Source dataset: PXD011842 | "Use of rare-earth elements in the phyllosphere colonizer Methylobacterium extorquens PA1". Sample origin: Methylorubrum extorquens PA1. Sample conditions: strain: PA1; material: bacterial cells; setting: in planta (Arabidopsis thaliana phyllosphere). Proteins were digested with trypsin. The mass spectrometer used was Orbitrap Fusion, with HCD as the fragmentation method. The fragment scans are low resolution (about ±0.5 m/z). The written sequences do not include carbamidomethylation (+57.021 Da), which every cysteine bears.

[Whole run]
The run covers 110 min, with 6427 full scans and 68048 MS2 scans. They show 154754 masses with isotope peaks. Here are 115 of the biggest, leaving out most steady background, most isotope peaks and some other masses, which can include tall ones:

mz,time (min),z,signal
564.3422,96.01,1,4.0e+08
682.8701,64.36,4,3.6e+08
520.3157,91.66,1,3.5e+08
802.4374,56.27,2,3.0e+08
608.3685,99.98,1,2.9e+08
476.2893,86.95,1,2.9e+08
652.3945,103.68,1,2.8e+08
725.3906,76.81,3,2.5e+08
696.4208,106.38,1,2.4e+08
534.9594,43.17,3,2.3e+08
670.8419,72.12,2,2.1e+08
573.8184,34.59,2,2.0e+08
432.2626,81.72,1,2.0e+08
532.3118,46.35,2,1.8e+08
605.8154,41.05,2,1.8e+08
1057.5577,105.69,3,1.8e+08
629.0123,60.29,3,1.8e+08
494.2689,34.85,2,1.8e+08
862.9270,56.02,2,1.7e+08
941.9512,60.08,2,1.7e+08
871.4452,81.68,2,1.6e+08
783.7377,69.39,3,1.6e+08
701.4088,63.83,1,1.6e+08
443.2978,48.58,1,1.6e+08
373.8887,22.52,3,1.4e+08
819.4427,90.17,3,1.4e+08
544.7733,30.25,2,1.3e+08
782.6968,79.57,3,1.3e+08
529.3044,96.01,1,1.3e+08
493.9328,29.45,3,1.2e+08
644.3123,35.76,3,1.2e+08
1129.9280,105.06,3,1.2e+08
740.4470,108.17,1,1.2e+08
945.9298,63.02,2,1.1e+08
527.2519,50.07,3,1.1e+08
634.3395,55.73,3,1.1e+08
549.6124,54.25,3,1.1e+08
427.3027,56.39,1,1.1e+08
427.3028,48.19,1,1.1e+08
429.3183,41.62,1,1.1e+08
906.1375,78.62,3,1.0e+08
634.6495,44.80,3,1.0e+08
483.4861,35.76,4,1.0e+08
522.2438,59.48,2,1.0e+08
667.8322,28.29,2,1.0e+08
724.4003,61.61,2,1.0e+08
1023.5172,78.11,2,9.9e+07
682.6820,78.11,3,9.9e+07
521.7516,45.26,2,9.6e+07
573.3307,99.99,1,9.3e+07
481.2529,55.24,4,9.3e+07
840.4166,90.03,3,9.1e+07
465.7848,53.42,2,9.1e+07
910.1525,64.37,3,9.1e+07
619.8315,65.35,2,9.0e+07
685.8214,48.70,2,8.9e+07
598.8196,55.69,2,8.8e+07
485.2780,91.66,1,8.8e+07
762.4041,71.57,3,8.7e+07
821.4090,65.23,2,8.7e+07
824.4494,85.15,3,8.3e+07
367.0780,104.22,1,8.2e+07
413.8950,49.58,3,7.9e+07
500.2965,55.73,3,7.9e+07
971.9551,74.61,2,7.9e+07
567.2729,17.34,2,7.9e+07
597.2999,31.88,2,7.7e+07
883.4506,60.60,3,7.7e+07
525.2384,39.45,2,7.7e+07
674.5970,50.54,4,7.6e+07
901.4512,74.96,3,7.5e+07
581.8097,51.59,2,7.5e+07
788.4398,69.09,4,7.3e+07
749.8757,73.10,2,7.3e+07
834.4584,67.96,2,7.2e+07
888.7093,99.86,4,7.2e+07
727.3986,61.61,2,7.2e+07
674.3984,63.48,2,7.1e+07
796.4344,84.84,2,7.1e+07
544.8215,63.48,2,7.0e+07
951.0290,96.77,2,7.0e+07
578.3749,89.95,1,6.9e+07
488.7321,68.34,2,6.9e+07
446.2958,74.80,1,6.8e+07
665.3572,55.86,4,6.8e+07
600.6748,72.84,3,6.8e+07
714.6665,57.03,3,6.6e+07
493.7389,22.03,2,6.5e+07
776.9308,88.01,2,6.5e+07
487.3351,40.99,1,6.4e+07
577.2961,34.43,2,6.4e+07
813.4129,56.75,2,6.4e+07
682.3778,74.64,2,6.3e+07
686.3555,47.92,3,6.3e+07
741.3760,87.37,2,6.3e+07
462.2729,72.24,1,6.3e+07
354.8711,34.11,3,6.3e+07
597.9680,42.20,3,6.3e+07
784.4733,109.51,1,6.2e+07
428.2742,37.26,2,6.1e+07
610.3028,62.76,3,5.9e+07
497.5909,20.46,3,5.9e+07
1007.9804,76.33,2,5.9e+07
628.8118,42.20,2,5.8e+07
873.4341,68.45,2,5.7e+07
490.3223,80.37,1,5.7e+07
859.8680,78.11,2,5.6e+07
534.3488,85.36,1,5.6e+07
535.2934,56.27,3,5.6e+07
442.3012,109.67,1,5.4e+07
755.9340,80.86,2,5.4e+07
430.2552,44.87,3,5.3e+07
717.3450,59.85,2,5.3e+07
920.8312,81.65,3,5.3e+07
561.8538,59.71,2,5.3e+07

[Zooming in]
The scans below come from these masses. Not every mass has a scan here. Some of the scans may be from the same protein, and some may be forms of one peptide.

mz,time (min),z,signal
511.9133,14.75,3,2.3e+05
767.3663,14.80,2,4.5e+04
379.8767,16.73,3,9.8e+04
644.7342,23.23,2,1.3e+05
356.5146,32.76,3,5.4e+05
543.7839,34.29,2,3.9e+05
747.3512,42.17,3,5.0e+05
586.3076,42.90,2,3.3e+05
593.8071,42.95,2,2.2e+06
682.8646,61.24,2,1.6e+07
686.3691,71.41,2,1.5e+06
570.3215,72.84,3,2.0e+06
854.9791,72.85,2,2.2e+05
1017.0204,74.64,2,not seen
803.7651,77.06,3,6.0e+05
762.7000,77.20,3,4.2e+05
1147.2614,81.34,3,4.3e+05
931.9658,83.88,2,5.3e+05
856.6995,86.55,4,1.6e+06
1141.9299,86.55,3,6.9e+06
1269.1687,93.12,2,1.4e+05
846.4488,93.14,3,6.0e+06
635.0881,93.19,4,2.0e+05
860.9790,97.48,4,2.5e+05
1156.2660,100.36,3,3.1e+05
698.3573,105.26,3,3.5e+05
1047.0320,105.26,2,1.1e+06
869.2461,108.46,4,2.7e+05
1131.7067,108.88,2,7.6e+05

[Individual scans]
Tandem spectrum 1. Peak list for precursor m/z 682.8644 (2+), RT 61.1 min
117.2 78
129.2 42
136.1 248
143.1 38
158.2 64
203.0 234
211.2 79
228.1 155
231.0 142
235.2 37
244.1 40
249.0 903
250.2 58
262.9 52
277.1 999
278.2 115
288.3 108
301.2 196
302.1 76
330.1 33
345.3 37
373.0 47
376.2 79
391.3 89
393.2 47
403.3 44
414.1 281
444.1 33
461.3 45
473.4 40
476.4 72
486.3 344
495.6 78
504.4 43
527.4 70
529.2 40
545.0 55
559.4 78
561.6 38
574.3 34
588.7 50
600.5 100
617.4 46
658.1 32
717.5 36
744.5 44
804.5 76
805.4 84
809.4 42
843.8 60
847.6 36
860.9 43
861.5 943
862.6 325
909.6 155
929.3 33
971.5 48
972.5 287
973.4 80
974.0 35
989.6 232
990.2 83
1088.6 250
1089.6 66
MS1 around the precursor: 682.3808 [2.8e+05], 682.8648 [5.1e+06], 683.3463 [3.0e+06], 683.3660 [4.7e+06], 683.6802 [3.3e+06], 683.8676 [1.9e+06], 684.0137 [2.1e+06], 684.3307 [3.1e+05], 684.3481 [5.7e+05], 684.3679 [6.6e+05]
ID: IYVQGGFADIGPK 0.99
From: ATP synthase epsilon chain (atpC, A0A1S1P610, Methylorubrum extorquens)
Labelled peaks:
ion	m/z
y1-H2O	129.2
immonium Y	136.1
y2	244.1
a2	249.0
b2	277.1
y3	301.2
b3	376.2
y4	414.1
a4	476.4
b4-H2O	486.3
b4	504.4
y5	529.2
y11^2+	545.0
y6	600.5
y8	804.5
y9	861.5
y9 isotope	862.6
y10-H2O	971.5
y10-NH3	972.5
y10-NH3 isotope	973.4
y10	989.6
y11	1088.6
y11 isotope	1089.6

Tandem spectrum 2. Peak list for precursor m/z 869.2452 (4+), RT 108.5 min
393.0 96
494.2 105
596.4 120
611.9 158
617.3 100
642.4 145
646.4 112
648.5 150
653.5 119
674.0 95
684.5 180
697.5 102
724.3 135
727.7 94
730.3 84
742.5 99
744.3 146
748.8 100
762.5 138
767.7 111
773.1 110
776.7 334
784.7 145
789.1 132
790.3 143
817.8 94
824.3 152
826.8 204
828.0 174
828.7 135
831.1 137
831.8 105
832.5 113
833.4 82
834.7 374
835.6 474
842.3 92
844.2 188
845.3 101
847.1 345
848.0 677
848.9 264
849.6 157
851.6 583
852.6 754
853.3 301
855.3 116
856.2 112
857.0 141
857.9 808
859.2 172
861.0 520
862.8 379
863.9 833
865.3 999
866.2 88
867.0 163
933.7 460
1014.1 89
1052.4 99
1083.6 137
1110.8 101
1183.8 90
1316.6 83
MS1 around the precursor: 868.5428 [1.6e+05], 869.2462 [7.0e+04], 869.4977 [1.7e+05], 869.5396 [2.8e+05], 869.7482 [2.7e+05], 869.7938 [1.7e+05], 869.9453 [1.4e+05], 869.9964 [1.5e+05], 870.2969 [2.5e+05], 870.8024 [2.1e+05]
ID: LLNDLRPTLFLAQLSNLLAGNISIVHGVTGASR 0.90
From: Beta-ketoacyl-ACP synthase (KEC54_26090, A0AAX3WDR4, Methylorubrum extorquens)
Labelled peaks:
ion	m/z
y8^2+	393.0
b12^2+ or y14^2+	684.5
b13^2+	748.8
y16^2+	776.7
y25^3+	851.6
y19^2+	933.7
y11	1083.6
b10	1183.8

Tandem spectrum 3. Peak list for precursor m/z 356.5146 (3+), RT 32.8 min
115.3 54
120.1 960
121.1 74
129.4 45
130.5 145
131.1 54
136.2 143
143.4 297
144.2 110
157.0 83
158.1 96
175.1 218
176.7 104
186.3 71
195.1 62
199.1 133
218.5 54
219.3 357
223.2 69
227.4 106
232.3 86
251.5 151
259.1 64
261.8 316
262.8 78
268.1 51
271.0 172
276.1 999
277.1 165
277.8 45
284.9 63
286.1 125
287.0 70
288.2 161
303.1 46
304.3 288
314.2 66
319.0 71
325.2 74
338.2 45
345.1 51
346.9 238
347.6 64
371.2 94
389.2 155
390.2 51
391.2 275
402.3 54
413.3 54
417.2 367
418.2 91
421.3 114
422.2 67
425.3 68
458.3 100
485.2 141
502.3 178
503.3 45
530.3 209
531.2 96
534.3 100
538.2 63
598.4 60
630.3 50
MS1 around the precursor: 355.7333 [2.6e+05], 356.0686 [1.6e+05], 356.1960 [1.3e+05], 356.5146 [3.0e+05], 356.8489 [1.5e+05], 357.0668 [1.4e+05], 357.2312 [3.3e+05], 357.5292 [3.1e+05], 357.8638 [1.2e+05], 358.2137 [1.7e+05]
ID: MRELFDTR 0.98
From: D-glycerate dehydrogenase (BK022_06510, A0A1S1P7U0, Methylorubrum extorquens)
Labelled peaks:
ion	m/z
immonium F	120.1
y1	175.1
y2-NH3	259.1
y2	276.1
b2	288.2
a3	389.2
y3	391.2
b3	417.2
b3 isotope	418.2
b4	530.3
b4 isotope	531.2
y4	538.2

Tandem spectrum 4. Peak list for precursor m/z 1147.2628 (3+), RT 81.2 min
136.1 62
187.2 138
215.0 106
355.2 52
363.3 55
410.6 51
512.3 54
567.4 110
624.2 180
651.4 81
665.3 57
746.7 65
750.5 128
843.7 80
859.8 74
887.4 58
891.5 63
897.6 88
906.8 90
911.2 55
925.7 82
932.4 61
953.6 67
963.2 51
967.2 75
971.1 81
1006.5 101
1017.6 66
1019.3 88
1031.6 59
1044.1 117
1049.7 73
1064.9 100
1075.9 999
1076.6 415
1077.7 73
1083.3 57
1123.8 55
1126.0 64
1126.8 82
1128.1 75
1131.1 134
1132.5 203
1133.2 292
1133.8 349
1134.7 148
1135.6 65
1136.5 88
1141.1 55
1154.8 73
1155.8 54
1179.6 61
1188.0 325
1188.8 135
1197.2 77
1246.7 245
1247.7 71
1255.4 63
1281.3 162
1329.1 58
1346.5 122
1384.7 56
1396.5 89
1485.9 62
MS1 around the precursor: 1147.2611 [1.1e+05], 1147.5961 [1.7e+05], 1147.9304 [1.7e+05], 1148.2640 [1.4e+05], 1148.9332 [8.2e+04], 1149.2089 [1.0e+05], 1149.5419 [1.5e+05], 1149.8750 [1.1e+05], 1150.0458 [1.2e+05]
ID: TLYSGEVEAVQLPGSEGEM[Oxidation]TVLPGHAPVLTTLK 0.90
From: ATP synthase epsilon chain (atpC, A0A1S1P610, Methylorubrum extorquens)
Labelled peaks:
ion	m/z
immonium Y	136.1
a2	187.2
b2	215.0
y11^2+	567.4
y12^2+	624.2
b6	651.4
b7	750.5
y26^3+	897.6
b9-H2O	932.4
b10-H2O	1031.6
y21^2+ or y31^3+	1075.9
y22^2+	1132.5
y11	1133.8
y11 isotope	1134.7
y12	1246.7
y12 isotope	1247.7
y25^2+	1281.3

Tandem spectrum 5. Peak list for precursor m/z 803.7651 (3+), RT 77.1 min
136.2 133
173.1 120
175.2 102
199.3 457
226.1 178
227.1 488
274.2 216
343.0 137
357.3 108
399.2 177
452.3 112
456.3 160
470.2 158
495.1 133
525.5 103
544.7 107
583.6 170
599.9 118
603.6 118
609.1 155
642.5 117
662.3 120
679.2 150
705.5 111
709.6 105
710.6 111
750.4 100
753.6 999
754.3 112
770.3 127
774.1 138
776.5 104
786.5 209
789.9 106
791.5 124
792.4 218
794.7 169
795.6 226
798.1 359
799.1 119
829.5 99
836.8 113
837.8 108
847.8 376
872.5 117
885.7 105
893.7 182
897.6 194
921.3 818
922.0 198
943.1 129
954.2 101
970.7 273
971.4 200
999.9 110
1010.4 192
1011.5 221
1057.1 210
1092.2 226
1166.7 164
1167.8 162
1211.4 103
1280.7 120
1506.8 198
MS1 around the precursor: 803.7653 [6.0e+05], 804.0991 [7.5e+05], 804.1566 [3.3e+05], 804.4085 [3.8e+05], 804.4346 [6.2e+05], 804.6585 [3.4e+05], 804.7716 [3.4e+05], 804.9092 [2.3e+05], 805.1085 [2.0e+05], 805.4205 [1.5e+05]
ID: LIATAVFSTPEIGVIGHNEDVAR 0.99
From: Glutathione-disulfide reductase (gorA, A0AAX3WLU1, Methylorubrum extorquens)
Labelled peaks:
ion	m/z
y3^2+	173.1
y1	175.2
a2	199.3
b2	227.1
b4	399.2
b5-H2O	452.3
b5	470.2
y11^2+	583.6
y14^2+	753.6
b16-H2O^2+	776.5
precursor-H2O^3+	798.1
y16^2+	847.8
y17^2+	921.3
y18^2+	970.7
y9	1010.4
y21^2+	1092.2

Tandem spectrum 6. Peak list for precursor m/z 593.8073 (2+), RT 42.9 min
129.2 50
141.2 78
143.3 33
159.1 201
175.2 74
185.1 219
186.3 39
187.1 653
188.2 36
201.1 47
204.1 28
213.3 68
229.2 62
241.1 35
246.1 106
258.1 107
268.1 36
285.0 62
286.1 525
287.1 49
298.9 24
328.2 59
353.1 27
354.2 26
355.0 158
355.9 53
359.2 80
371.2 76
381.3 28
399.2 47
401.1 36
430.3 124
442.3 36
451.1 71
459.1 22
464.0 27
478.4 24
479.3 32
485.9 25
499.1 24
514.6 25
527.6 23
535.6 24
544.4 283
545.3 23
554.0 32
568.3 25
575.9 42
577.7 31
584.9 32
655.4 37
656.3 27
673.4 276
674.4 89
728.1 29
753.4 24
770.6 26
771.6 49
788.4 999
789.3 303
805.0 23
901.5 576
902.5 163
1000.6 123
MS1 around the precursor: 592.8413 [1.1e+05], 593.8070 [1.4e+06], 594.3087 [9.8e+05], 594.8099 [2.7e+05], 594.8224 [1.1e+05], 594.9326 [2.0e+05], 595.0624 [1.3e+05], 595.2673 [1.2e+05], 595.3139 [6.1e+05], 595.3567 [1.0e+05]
ID: GEVIDENALAR 0.99
From: D-glycerate dehydrogenase (BK022_06510, A0A1S1P7U0, Methylorubrum extorquens)
Labelled peaks:
ion	m/z
a2	159.1
y1	175.2
b2	187.1
y2-NH3	229.2
y2	246.1
a3	258.1
b3-H2O	268.1
b3	286.1
y3	359.2
a4	371.2
b4-H2O	381.3
b4	399.2
y4	430.3
y5	544.4
y5 isotope	545.3
y6-H2O	655.4
y6	673.4
y6 isotope	674.4
y7	788.4
y7 isotope	789.3
y8	901.5
y8 isotope	902.5
y9	1000.6

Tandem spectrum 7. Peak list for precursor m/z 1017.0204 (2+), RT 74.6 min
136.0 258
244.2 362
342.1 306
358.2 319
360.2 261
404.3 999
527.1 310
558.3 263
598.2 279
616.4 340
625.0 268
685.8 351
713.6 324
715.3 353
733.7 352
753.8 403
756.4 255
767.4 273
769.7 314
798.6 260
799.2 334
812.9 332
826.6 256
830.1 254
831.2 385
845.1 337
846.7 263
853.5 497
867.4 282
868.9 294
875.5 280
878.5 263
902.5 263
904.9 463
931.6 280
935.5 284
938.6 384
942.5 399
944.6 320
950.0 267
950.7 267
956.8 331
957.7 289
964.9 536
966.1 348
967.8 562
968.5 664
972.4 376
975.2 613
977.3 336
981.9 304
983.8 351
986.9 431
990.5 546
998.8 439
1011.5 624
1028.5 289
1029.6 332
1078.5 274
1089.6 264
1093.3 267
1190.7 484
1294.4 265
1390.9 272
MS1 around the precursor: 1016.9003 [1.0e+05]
ID: ATLNGGESLTVDCVLVATGR 0.90
From: Glutathione-disulfide reductase (gorA, A0AAX3WLU1, Methylorubrum extorquens)
Labelled peaks:
ion	m/z
y4	404.3
y6	616.4
b9-NH3	826.6
y8	875.5
b10	944.6
y9	990.5
y10	1089.6
y11	1190.7
y13	1390.9

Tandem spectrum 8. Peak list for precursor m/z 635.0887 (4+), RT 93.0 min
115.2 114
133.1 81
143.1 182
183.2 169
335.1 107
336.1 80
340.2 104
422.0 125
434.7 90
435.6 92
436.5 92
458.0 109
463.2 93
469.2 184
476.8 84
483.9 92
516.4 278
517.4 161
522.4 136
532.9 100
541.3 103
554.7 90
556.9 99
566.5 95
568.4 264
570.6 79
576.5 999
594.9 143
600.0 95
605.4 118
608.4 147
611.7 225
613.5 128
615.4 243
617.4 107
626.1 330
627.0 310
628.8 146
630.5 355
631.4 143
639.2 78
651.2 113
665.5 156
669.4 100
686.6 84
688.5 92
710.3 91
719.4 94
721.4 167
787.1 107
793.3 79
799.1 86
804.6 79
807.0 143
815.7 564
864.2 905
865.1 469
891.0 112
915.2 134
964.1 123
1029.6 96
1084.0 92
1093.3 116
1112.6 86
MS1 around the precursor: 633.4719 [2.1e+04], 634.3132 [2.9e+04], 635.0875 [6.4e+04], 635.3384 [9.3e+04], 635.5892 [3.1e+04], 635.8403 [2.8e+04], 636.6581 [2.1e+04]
ID: AAPIEEVTPGMIDREIEAVELVR 0.99
From: ATP synthase epsilon chain (atpC, A0A1S1P610, Methylorubrum extorquens)
Labelled peaks:
ion	m/z
a2	115.2
b2	143.1
y4	516.4
y15^3+	576.5
b12^2+	605.4
y5	615.4
precursor-H2O^4+	630.5
y6-NH3	669.4
y6	686.6
b7	710.3
y12^2+	721.4
y13^2+	787.1
y14^2+ or y7	815.7
y15^2+	864.2
y17^2+	964.1
y19^2+	1093.3

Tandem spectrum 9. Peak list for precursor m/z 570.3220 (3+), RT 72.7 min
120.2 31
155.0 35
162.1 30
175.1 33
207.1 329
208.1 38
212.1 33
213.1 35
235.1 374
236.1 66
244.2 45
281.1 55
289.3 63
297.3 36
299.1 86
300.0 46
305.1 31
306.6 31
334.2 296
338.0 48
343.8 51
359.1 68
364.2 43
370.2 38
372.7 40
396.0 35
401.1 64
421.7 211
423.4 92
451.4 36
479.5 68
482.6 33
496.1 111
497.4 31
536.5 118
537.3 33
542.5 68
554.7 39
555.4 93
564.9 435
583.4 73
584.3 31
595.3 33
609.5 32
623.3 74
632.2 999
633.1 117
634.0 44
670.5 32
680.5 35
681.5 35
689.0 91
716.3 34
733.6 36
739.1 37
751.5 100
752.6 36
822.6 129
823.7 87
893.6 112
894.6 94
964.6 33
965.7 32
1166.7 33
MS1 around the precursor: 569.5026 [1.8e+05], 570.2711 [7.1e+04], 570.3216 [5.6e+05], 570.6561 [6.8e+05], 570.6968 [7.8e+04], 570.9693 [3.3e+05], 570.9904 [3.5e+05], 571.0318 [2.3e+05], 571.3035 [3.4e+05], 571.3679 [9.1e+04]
ID: SFVLPGGSAAAAALHLAR 0.99
From: Corrinoid adenosyltransferase (meaD, Q6TRS3, Methylorubrum extorquens)
Labelled peaks:
ion	m/z
immonium F	120.2
y1	175.1
a2	207.1
b2	235.1
b3	334.2
y3	359.1
y14^3+	421.7
y4	496.1
y12^2+	554.7
y5	609.5
y14^2+	632.2
y6	680.5
y7	751.5
y7 isotope	752.6
y8	822.6
y8 isotope	823.7
y9	893.6
y10	964.6

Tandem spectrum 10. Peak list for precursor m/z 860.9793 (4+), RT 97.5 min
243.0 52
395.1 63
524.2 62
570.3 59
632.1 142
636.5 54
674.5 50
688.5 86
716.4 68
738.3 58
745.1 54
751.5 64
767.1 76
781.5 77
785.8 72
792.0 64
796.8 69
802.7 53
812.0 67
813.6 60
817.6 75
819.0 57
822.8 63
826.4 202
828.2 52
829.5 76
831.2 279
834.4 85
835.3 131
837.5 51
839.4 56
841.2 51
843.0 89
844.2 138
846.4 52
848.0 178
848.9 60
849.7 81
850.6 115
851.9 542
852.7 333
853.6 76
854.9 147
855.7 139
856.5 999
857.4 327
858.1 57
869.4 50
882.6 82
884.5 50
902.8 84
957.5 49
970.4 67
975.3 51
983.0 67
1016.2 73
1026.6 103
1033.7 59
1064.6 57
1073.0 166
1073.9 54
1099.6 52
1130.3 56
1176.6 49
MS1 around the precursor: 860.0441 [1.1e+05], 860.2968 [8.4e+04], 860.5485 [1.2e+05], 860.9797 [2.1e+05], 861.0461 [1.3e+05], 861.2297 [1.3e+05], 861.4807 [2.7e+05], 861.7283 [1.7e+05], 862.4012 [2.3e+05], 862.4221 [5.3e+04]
ID: LETEIDALNANIPPLKSFVLPGGSAAAAALHLAR 0.90
From: Corrinoid adenosyltransferase (meaD, Q6TRS3, Methylorubrum extorquens)
Labelled peaks:
ion	m/z
b2	243.0
y14^2+	632.1
y15^2+	688.5
y7	751.5
y18^2+	854.9
precursor-H2O^4+	856.5
y22^2+	1073.0

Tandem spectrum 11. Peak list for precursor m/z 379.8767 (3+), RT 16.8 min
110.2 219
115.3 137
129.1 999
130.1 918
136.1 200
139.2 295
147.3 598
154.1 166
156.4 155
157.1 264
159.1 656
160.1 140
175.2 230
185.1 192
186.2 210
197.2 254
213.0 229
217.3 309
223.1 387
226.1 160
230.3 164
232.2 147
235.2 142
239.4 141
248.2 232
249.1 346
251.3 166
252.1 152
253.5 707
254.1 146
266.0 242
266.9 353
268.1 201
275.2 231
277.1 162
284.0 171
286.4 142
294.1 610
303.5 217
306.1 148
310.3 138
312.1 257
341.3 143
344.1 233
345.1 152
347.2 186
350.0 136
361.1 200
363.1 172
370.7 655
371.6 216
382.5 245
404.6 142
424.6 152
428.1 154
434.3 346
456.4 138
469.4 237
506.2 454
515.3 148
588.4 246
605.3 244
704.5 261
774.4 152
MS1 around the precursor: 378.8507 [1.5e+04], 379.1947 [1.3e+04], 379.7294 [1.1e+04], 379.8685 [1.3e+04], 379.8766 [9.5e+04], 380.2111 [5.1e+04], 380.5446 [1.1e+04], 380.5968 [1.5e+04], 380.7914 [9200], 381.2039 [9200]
ID: RHPDVVWTK 0.99
From: RsmB/NOP family class I SAM-dependent RNA methyltransferase (KEC54_03030, A0AAX3WGC5, Methylorubrum extorquens)
Labelled peaks:
ion	m/z
immonium H	110.2
a1 or y1-H2O	129.1
y1	147.3
immonium W	159.1
y2	248.2
b4^2+	253.5
y4^2+	266.9
b2	294.1
b5^2+	303.5
y3	434.3
b4	506.2
b5	605.3
b6	704.5

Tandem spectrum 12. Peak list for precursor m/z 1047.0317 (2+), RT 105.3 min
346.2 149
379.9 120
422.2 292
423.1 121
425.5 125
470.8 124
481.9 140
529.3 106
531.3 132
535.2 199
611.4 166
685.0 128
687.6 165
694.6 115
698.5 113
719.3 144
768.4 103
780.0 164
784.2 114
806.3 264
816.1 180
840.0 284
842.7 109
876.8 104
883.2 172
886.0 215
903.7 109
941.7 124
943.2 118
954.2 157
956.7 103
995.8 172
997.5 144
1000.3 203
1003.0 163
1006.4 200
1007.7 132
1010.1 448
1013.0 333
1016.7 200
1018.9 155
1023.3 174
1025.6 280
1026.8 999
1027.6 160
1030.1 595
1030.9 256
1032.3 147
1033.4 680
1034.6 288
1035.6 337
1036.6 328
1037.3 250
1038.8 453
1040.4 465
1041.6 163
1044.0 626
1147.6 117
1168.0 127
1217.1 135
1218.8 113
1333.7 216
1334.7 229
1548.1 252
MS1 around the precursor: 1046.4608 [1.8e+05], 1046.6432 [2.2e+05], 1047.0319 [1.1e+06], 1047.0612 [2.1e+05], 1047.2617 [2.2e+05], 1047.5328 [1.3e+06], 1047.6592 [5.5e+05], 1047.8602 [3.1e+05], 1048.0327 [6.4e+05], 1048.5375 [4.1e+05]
ID: SGNSSLTLDALDLSALLCSR 0.99
From: Histidine phosphotransferase ChpT C-terminal domain-containing protein (Mchl_1808, B7KUG6, Methylorubrum extorquens)
Labelled peaks:
ion	m/z
b4	346.2
y3	422.2
b6-NH3	529.3
y4	535.2
y6	719.3
y9	1034.6
y10	1147.6
y11	1218.8
y12	1333.7

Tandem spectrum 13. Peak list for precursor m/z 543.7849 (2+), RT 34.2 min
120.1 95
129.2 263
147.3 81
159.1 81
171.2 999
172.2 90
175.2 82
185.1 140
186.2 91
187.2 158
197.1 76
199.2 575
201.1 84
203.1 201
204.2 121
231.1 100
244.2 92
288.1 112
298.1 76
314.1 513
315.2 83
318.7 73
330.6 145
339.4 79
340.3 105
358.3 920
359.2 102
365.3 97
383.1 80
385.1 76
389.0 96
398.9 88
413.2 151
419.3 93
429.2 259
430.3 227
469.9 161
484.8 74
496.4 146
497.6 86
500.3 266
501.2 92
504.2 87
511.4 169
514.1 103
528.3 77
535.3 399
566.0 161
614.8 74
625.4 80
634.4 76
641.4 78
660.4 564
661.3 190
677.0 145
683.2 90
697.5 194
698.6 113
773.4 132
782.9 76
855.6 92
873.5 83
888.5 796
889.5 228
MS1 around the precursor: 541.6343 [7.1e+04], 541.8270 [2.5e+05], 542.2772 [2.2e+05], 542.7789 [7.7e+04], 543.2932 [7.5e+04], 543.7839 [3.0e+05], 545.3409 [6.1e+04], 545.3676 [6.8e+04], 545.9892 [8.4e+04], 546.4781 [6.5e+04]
ID: VVDLCAAPGGK 0.99
From: RsmB/NOP family class I SAM-dependent RNA methyltransferase (KEC54_03030, A0AAX3WGC5, Methylorubrum extorquens)
Labelled peaks:
ion	m/z
y1-H2O	129.2
a2	171.2
b2	199.2
y2	204.2
y3-NH3	244.2
b3	314.1
y4-H2O	340.3
y4	358.3
y4 isotope	359.2
y5	429.2
y6	500.3
y6 isotope	501.2
b6-NH3	641.4
y7	660.4
y7 isotope	661.3
y8	773.4
y9	888.5
y9 isotope	889.5

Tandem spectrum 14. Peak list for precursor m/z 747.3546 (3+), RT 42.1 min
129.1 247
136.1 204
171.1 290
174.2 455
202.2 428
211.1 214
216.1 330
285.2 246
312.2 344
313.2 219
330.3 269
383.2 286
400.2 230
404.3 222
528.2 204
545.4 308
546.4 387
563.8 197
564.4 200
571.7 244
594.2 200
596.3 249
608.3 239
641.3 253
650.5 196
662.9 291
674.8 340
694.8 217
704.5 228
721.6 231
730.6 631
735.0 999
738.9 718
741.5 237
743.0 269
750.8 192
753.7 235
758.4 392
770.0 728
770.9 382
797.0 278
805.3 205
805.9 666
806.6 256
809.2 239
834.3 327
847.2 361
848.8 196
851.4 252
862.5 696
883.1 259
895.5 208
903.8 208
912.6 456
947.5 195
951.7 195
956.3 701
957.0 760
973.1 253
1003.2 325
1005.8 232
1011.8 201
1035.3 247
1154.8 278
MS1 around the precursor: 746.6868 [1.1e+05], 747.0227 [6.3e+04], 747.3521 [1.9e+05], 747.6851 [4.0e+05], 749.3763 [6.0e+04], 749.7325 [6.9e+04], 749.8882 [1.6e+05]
ID: NSQSTLAAWQEEHPDYHVK 0.99
From: Uncharacterized protein (TK0001_4152, A0A2N9ATT1, Methylorubrum extorquens)
Labelled peaks:
ion	m/z
y1-H2O	129.1
immonium Y	136.1
a2	174.2
b2	202.2
b3-H2O	312.2
b3	330.3
y3	383.2
b4-NH3	400.2
y4	546.4
y10^2+	641.3
y6	758.4
y12^2+	770.0
y13^2+	805.3
y7	895.5
y15^2+	912.6
y16^2+	956.3

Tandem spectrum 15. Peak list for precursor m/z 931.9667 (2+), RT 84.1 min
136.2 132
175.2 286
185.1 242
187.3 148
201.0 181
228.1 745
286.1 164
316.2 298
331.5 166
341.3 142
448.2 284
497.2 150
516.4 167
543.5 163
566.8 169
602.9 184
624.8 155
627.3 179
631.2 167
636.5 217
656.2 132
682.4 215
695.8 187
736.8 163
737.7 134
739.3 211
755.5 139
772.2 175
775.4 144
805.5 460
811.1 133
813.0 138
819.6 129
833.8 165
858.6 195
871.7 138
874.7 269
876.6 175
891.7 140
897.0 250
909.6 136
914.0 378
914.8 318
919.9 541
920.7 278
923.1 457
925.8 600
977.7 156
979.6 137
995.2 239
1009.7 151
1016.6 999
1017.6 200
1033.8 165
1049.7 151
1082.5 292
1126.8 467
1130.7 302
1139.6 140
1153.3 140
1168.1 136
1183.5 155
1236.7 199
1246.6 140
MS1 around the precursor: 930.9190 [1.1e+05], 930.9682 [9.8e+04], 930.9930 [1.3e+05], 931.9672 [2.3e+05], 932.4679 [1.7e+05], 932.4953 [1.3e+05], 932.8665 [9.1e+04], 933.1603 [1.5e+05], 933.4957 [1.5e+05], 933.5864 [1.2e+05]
ID: INLNYDNPNPFLCLR 0.99
From: Uncharacterized protein (TK0001_4152, A0A2N9ATT1, Methylorubrum extorquens)
Labelled peaks:
ion	m/z
immonium Y	136.2
y1	175.2
b2	228.1
b3	341.3
y3	448.2
y6	805.5
precursor-H2O^2+	923.1
y8	1016.6
y8 isotope	1017.6
y9	1130.7

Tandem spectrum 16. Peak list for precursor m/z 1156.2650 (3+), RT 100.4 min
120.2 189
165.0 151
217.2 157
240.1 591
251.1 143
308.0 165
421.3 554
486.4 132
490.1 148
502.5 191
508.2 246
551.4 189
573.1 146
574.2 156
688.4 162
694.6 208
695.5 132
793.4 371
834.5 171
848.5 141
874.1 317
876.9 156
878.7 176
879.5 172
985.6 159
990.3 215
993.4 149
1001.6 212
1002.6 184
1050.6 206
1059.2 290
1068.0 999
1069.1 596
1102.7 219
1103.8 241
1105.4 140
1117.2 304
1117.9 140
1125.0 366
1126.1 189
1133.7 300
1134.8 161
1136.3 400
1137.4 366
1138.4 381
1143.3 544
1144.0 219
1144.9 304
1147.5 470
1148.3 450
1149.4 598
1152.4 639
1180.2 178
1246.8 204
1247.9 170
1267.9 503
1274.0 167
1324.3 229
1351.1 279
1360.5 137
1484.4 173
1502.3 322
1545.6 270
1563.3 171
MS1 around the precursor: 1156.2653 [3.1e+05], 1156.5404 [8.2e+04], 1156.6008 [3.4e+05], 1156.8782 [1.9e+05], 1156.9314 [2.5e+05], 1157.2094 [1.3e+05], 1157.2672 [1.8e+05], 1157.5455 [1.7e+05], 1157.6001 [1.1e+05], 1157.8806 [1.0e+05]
ID: [Carbamyl]-TLYSGEVEAVQLPGSEGEMTVLPGHAPVLTTLK 0.40
From: ATP synthase epsilon chain (atpC, A0A1S1P610, Methylorubrum extorquens), if the peptide is right
Labelled peaks:
ion	m/z
b2-H2O	240.1
b3	421.3
b4-H2O or y9^2+	490.1
b4	508.2
b6	694.6
b7	793.4
b9	993.4
y21^2+	1068.0
y11	1133.7
y11 isotope	1134.8
y12	1246.8
y12 isotope	1247.9

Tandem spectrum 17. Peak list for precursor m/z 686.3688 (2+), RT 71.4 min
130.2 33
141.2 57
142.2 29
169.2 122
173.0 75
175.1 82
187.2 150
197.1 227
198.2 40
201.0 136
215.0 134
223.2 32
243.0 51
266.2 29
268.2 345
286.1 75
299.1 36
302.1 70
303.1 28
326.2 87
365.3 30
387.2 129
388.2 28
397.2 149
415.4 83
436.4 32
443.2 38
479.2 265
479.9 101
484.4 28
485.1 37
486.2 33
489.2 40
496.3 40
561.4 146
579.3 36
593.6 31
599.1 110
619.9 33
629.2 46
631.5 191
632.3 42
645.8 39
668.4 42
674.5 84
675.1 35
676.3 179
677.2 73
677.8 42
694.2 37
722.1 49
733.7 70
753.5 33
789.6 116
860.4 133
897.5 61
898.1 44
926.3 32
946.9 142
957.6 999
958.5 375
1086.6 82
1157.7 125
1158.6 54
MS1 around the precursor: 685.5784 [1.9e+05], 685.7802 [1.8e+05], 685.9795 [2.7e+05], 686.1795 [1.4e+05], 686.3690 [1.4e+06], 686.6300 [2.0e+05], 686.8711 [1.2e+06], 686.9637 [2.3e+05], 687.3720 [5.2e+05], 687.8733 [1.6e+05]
ID: LTAEPALDAMLAR 0.99
From: Corrinoid adenosyltransferase (meaD, Q6TRS3, Methylorubrum extorquens)
Labelled peaks:
ion	m/z
y1	175.1
a2	187.2
b2-H2O	197.1
b2	215.0
b3-H2O	268.2
b3	286.1
a4	387.2
b4-H2O	397.2
b4	415.4
y9^2+	479.2
a5	484.4
y5	561.4
a7	668.4
y6	676.3
y6 isotope	677.2
y7	789.6
y8	860.4
y9	957.6
y9 isotope	958.5
y10	1086.6
y11	1157.7
y11 isotope	1158.6

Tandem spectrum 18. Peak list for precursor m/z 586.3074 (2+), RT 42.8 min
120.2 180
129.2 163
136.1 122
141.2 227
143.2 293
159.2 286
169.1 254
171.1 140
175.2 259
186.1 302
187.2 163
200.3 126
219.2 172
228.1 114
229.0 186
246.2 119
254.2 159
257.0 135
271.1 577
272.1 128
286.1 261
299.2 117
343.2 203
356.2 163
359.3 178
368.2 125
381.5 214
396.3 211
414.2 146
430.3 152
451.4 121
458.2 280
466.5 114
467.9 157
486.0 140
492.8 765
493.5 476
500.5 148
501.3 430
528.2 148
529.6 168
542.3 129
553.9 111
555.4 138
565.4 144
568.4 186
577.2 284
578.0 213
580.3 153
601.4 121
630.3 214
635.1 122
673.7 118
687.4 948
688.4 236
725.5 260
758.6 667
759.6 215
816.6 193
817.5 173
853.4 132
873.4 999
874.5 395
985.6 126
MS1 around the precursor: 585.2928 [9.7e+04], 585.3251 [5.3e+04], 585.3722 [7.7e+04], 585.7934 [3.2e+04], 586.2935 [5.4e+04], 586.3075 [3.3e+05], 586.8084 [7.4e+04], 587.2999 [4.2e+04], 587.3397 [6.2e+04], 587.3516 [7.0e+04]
ID: GAGLDAGEAALAR 0.99
From: RsmB/NOP family class I SAM-dependent RNA methyltransferase (KEC54_03030, A0AAX3WGC5, Methylorubrum extorquens)
Labelled peaks:
ion	m/z
b2	129.2
y1	175.2
b3	186.1
y2-H2O	228.1
y2	246.2
a4	271.1
b4	299.2
y3	359.3
b5-H2O	396.3
b5	414.2
y4	430.3
y5	501.3
b7	542.3
precursor-H2O^2+	577.2
y6	630.3
y7	687.4
y7 isotope	688.4
y8	758.6
y8 isotope	759.6
y9	873.4
y9 isotope	874.5

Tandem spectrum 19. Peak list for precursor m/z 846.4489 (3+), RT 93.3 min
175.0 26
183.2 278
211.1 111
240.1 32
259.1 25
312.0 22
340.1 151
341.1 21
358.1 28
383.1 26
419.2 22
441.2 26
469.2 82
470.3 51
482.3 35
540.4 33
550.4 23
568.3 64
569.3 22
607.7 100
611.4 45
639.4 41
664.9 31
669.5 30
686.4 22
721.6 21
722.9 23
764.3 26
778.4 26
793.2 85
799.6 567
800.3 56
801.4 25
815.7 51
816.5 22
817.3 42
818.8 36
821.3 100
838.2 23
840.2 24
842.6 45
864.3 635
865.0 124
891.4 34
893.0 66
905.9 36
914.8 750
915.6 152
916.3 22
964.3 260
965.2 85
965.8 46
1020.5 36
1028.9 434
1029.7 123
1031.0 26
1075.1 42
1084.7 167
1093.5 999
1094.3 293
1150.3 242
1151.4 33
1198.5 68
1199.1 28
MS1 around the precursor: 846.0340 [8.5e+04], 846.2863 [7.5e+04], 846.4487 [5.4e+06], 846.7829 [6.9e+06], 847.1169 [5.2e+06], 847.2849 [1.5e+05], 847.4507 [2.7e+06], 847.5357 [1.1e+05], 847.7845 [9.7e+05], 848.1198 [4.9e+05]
Same neutral mass as scan 8, at another charge and at about the same time. Shared peaks include that scan's y6, y12^2+, y15^2+, y17^2+ and y19^2+.
ID: AAPIEEVTPGMIDREIEAVELVR 0.99
From: ATP synthase epsilon chain (atpC, A0A1S1P610, Methylorubrum extorquens)
Labelled peaks:
ion	m/z
y1	175.0
b3	240.1
b5	482.3
y10^2+	607.7
b6	611.4
y11^2+	664.9
y6	686.4
y12^2+	721.6
y21-H2O^3+ or b8-H2O	793.2
y21^3+	799.6
y15^2+	864.3
y16^2+	914.8
y17^2+	964.3
y18^2+	1028.9
y19^2+	1093.5

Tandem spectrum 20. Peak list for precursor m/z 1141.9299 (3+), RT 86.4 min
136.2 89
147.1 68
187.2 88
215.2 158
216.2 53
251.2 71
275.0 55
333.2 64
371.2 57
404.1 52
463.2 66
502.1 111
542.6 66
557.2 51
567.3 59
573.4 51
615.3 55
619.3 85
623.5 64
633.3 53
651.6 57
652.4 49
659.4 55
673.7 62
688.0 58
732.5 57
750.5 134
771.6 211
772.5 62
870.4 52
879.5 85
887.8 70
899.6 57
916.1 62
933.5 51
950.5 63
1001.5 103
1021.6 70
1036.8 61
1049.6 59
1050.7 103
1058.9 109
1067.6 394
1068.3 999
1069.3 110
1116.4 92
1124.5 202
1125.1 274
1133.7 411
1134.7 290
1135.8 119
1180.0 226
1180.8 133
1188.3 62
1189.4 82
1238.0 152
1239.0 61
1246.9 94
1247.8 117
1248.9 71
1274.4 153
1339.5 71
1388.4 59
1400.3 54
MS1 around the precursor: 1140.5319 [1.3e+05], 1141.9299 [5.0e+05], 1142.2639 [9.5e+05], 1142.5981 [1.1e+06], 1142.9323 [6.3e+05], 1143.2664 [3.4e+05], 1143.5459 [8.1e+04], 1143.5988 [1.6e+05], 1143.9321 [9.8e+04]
Relative to scan 4, this peptide measures about 16.00 Da lighter. The peaks in common include scan 4's b2, b7, y11 and y12. Moved by the same mass, divided by the ion's charge: that scan's y22^2+ to 1124.5.
ID: TLYSGEVEAVQLPGSEGEMTVLPGHAPVLTTLK 0.90
From: ATP synthase epsilon chain (atpC, A0A1S1P610, Methylorubrum extorquens)
Labelled peaks:
ion	m/z
immonium Y	136.2
y1	147.1
a2	187.2
b2	215.2
b6-H2O	633.3
b7-H2O	732.5
b7	750.5
y7	771.6
y7 isotope	772.5
b8	879.5
b9	950.5
y10	1036.8
b10	1049.6
y21^2+	1067.6
y22^2+	1124.5
y11	1133.7
y11 isotope	1134.7
y23^2+	1188.3
y24^2+	1238.0
y12	1246.9

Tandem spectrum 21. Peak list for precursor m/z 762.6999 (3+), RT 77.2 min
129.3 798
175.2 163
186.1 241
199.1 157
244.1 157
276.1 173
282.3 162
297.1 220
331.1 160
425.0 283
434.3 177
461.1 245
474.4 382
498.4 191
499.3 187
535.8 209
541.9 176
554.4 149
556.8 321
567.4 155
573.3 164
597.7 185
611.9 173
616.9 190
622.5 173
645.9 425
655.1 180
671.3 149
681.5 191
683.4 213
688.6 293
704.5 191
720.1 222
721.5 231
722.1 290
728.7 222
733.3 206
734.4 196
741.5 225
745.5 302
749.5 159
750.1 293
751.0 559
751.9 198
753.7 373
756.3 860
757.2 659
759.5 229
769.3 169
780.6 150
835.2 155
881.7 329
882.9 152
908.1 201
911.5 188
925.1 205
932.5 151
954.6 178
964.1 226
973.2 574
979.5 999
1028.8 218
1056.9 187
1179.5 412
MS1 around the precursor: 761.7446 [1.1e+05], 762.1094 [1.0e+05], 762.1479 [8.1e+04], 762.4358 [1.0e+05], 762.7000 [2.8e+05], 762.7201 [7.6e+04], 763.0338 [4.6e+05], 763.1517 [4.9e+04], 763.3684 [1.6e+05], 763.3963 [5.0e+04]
ID: none found

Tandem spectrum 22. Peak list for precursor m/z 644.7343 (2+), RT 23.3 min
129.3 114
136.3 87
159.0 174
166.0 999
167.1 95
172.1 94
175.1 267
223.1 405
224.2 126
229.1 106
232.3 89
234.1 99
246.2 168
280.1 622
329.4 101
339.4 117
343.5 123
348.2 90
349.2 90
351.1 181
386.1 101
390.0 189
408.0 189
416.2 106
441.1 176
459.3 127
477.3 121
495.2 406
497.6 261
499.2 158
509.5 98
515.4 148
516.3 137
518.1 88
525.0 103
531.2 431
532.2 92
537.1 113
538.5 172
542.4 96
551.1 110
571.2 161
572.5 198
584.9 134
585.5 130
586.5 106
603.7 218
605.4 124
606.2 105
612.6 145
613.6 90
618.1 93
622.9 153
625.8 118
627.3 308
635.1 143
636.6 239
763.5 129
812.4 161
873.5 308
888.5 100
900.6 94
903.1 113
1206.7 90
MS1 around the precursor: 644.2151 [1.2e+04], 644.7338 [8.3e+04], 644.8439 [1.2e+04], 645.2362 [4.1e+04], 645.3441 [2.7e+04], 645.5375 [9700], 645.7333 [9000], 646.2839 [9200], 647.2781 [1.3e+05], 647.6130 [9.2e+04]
ID: MNSGSGMESGAGGM[Oxidation] 0.99
From: Pentapeptide MXKDX repeat protein (BK022_24300, A0A1S1P0P4, Methylorubrum extorquens)
Labelled peaks:
ion	m/z
y1	166.0
y2	223.1
b2-NH3	229.1
b2	246.2
y3	280.1
y4	351.1
b4	390.0
y5	408.0
b5-H2O	459.3
b5	477.3
y6	495.2
y9	812.4

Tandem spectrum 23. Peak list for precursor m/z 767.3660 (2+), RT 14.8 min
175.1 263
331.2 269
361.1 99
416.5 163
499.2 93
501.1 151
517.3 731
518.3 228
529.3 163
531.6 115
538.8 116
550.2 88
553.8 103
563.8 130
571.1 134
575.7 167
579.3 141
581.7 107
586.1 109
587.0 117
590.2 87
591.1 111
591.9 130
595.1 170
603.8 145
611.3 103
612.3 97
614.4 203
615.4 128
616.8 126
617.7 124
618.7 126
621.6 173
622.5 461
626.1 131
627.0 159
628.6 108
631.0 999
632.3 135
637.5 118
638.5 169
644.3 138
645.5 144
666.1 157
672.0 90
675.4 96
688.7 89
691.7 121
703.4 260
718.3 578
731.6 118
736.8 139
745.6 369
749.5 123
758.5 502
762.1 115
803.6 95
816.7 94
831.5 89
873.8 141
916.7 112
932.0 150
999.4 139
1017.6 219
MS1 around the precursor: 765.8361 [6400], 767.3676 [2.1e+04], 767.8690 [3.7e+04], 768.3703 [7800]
ID: TGDQGTTGLAN[Deamidated]GERR 0.98
From: Corrinoid adenosyltransferase (meaD, Q6TRS3, Methylorubrum extorquens)
Labelled peaks:
ion	m/z
y1	175.1
y2	331.2
y4	517.3
y4 isotope	518.3
y12^2+	631.0
y5	632.3
b7-NH3	644.3
y6	703.4
b8	718.3
precursor-H2O^2+	758.5
b9	831.5
b11-H2O	999.4
b11	1017.6

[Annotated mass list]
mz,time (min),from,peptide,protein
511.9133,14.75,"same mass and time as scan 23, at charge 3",TGDQGTTGLAN[Deamidated]GERR,meaD
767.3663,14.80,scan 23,TGDQGTTGLAN[Deamidated]GERR,meaD
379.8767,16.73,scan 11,RHPDVVWTK,RsmB/NOP family class I SAM-dependent RNA methyltransferase (A0AAX3WGC5)
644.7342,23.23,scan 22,MNSGSGMESGAGGM[Oxidation],Pentapeptide MXKDX repeat protein (A0A1S1P0P4)
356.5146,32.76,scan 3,MRELFDTR,D-glycerate dehydrogenase (A0A1S1P7U0)
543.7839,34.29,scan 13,VVDLCAAPGGK,RsmB/NOP family class I SAM-dependent RNA methyltransferase (A0AAX3WGC5)
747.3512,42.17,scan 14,NSQSTLAAWQEEHPDYHVK,Uncharacterized protein (A0A2N9ATT1)
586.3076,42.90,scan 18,GAGLDAGEAALAR,RsmB/NOP family class I SAM-dependent RNA methyltransferase (A0AAX3WGC5)
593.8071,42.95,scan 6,GEVIDENALAR,D-glycerate dehydrogenase (A0A1S1P7U0)
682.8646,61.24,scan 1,IYVQGGFADIGPK,atpC
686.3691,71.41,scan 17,LTAEPALDAMLAR,meaD
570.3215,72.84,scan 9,SFVLPGGSAAAAALHLAR,meaD
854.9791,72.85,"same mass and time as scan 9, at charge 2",SFVLPGGSAAAAALHLAR,meaD
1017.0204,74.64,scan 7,ATLNGGESLTVDCVLVATGR,gorA
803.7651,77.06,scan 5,LIATAVFSTPEIGVIGHNEDVAR,gorA
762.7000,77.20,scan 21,unassigned,-
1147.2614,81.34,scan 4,TLYSGEVEAVQLPGSEGEM[Oxidation]TVLPGHAPVLTTLK,atpC
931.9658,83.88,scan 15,INLNYDNPNPFLCLR,Uncharacterized protein (A0A2N9ATT1)
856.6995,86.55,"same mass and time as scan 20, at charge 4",TLYSGEVEAVQLPGSEGEMTVLPGHAPVLTTLK,atpC
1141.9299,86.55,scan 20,TLYSGEVEAVQLPGSEGEMTVLPGHAPVLTTLK,atpC
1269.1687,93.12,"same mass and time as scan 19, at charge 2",AAPIEEVTPGMIDREIEAVELVR,atpC
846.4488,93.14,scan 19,AAPIEEVTPGMIDREIEAVELVR,atpC
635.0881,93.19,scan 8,AAPIEEVTPGMIDREIEAVELVR,atpC
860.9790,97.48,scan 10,LETEIDALNANIPPLKSFVLPGGSAAAAALHLAR,meaD
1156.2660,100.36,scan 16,[Carbamyl]-TLYSGEVEAVQLPGSEGEMTVLPGHAPVLTTLK (only a guess),"atpC, if the peptide is right"
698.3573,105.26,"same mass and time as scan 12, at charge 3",SGNSSLTLDALDLSALLCSR,Histidine phosphotransferase ChpT C-terminal domain-containing protein (B7KUG6)
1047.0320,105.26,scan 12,SGNSSLTLDALDLSALLCSR,Histidine phosphotransferase ChpT C-terminal domain-containing protein (B7KUG6)
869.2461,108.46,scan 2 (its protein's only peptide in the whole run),LLNDLRPTLFLAQLSNLLAGNISIVHGVTGASR,Beta-ketoacyl-ACP synthase (A0AAX3WDR4) (rests on one peptide)
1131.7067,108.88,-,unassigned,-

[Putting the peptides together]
- Scans 1, 4, 8, 19 and 20: 3 peptides of ATP synthase epsilon chain (atpC, A0A1S1P610, Methylorubrum extorquens). These scans cover residues 14-46, 62-74 and 83-105 of its 133 residues. Scan 16 may belong here too.
- Scans 3 and 6: 2 peptides of D-glycerate dehydrogenase (BK022_06510, A0A1S1P7U0, Methylorubrum extorquens). These scans cover residues 24-31 and 247-257 of its 334 residues.
- Scans 5 and 7: 2 peptides of Glutathione-disulfide reductase (gorA, A0AAX3WLU1, Methylorubrum extorquens). These scans cover residues 251-270 and 344-366 of its 466 residues.
- Scans 9, 10, 17 and 23: 4 peptides of Corrinoid adenosyltransferase (meaD, Q6TRS3, Methylorubrum extorquens). These scans cover residues 11-25, 50-62 and 98-131 of its 190 residues.
- Scans 11, 13 and 18: 3 peptides of RsmB/NOP family class I SAM-dependent RNA methyltransferase (KEC54_03030, A0AAX3WGC5, Methylorubrum extorquens). These scans cover residues 52-64, 261-271 and 339-347 of its 454 residues.
- Scans 14 and 15: 2 peptides of Uncharacterized protein (TK0001_4152, A0A2N9ATT1, Methylorubrum extorquens). These scans cover residues 21-54 of its 85 residues.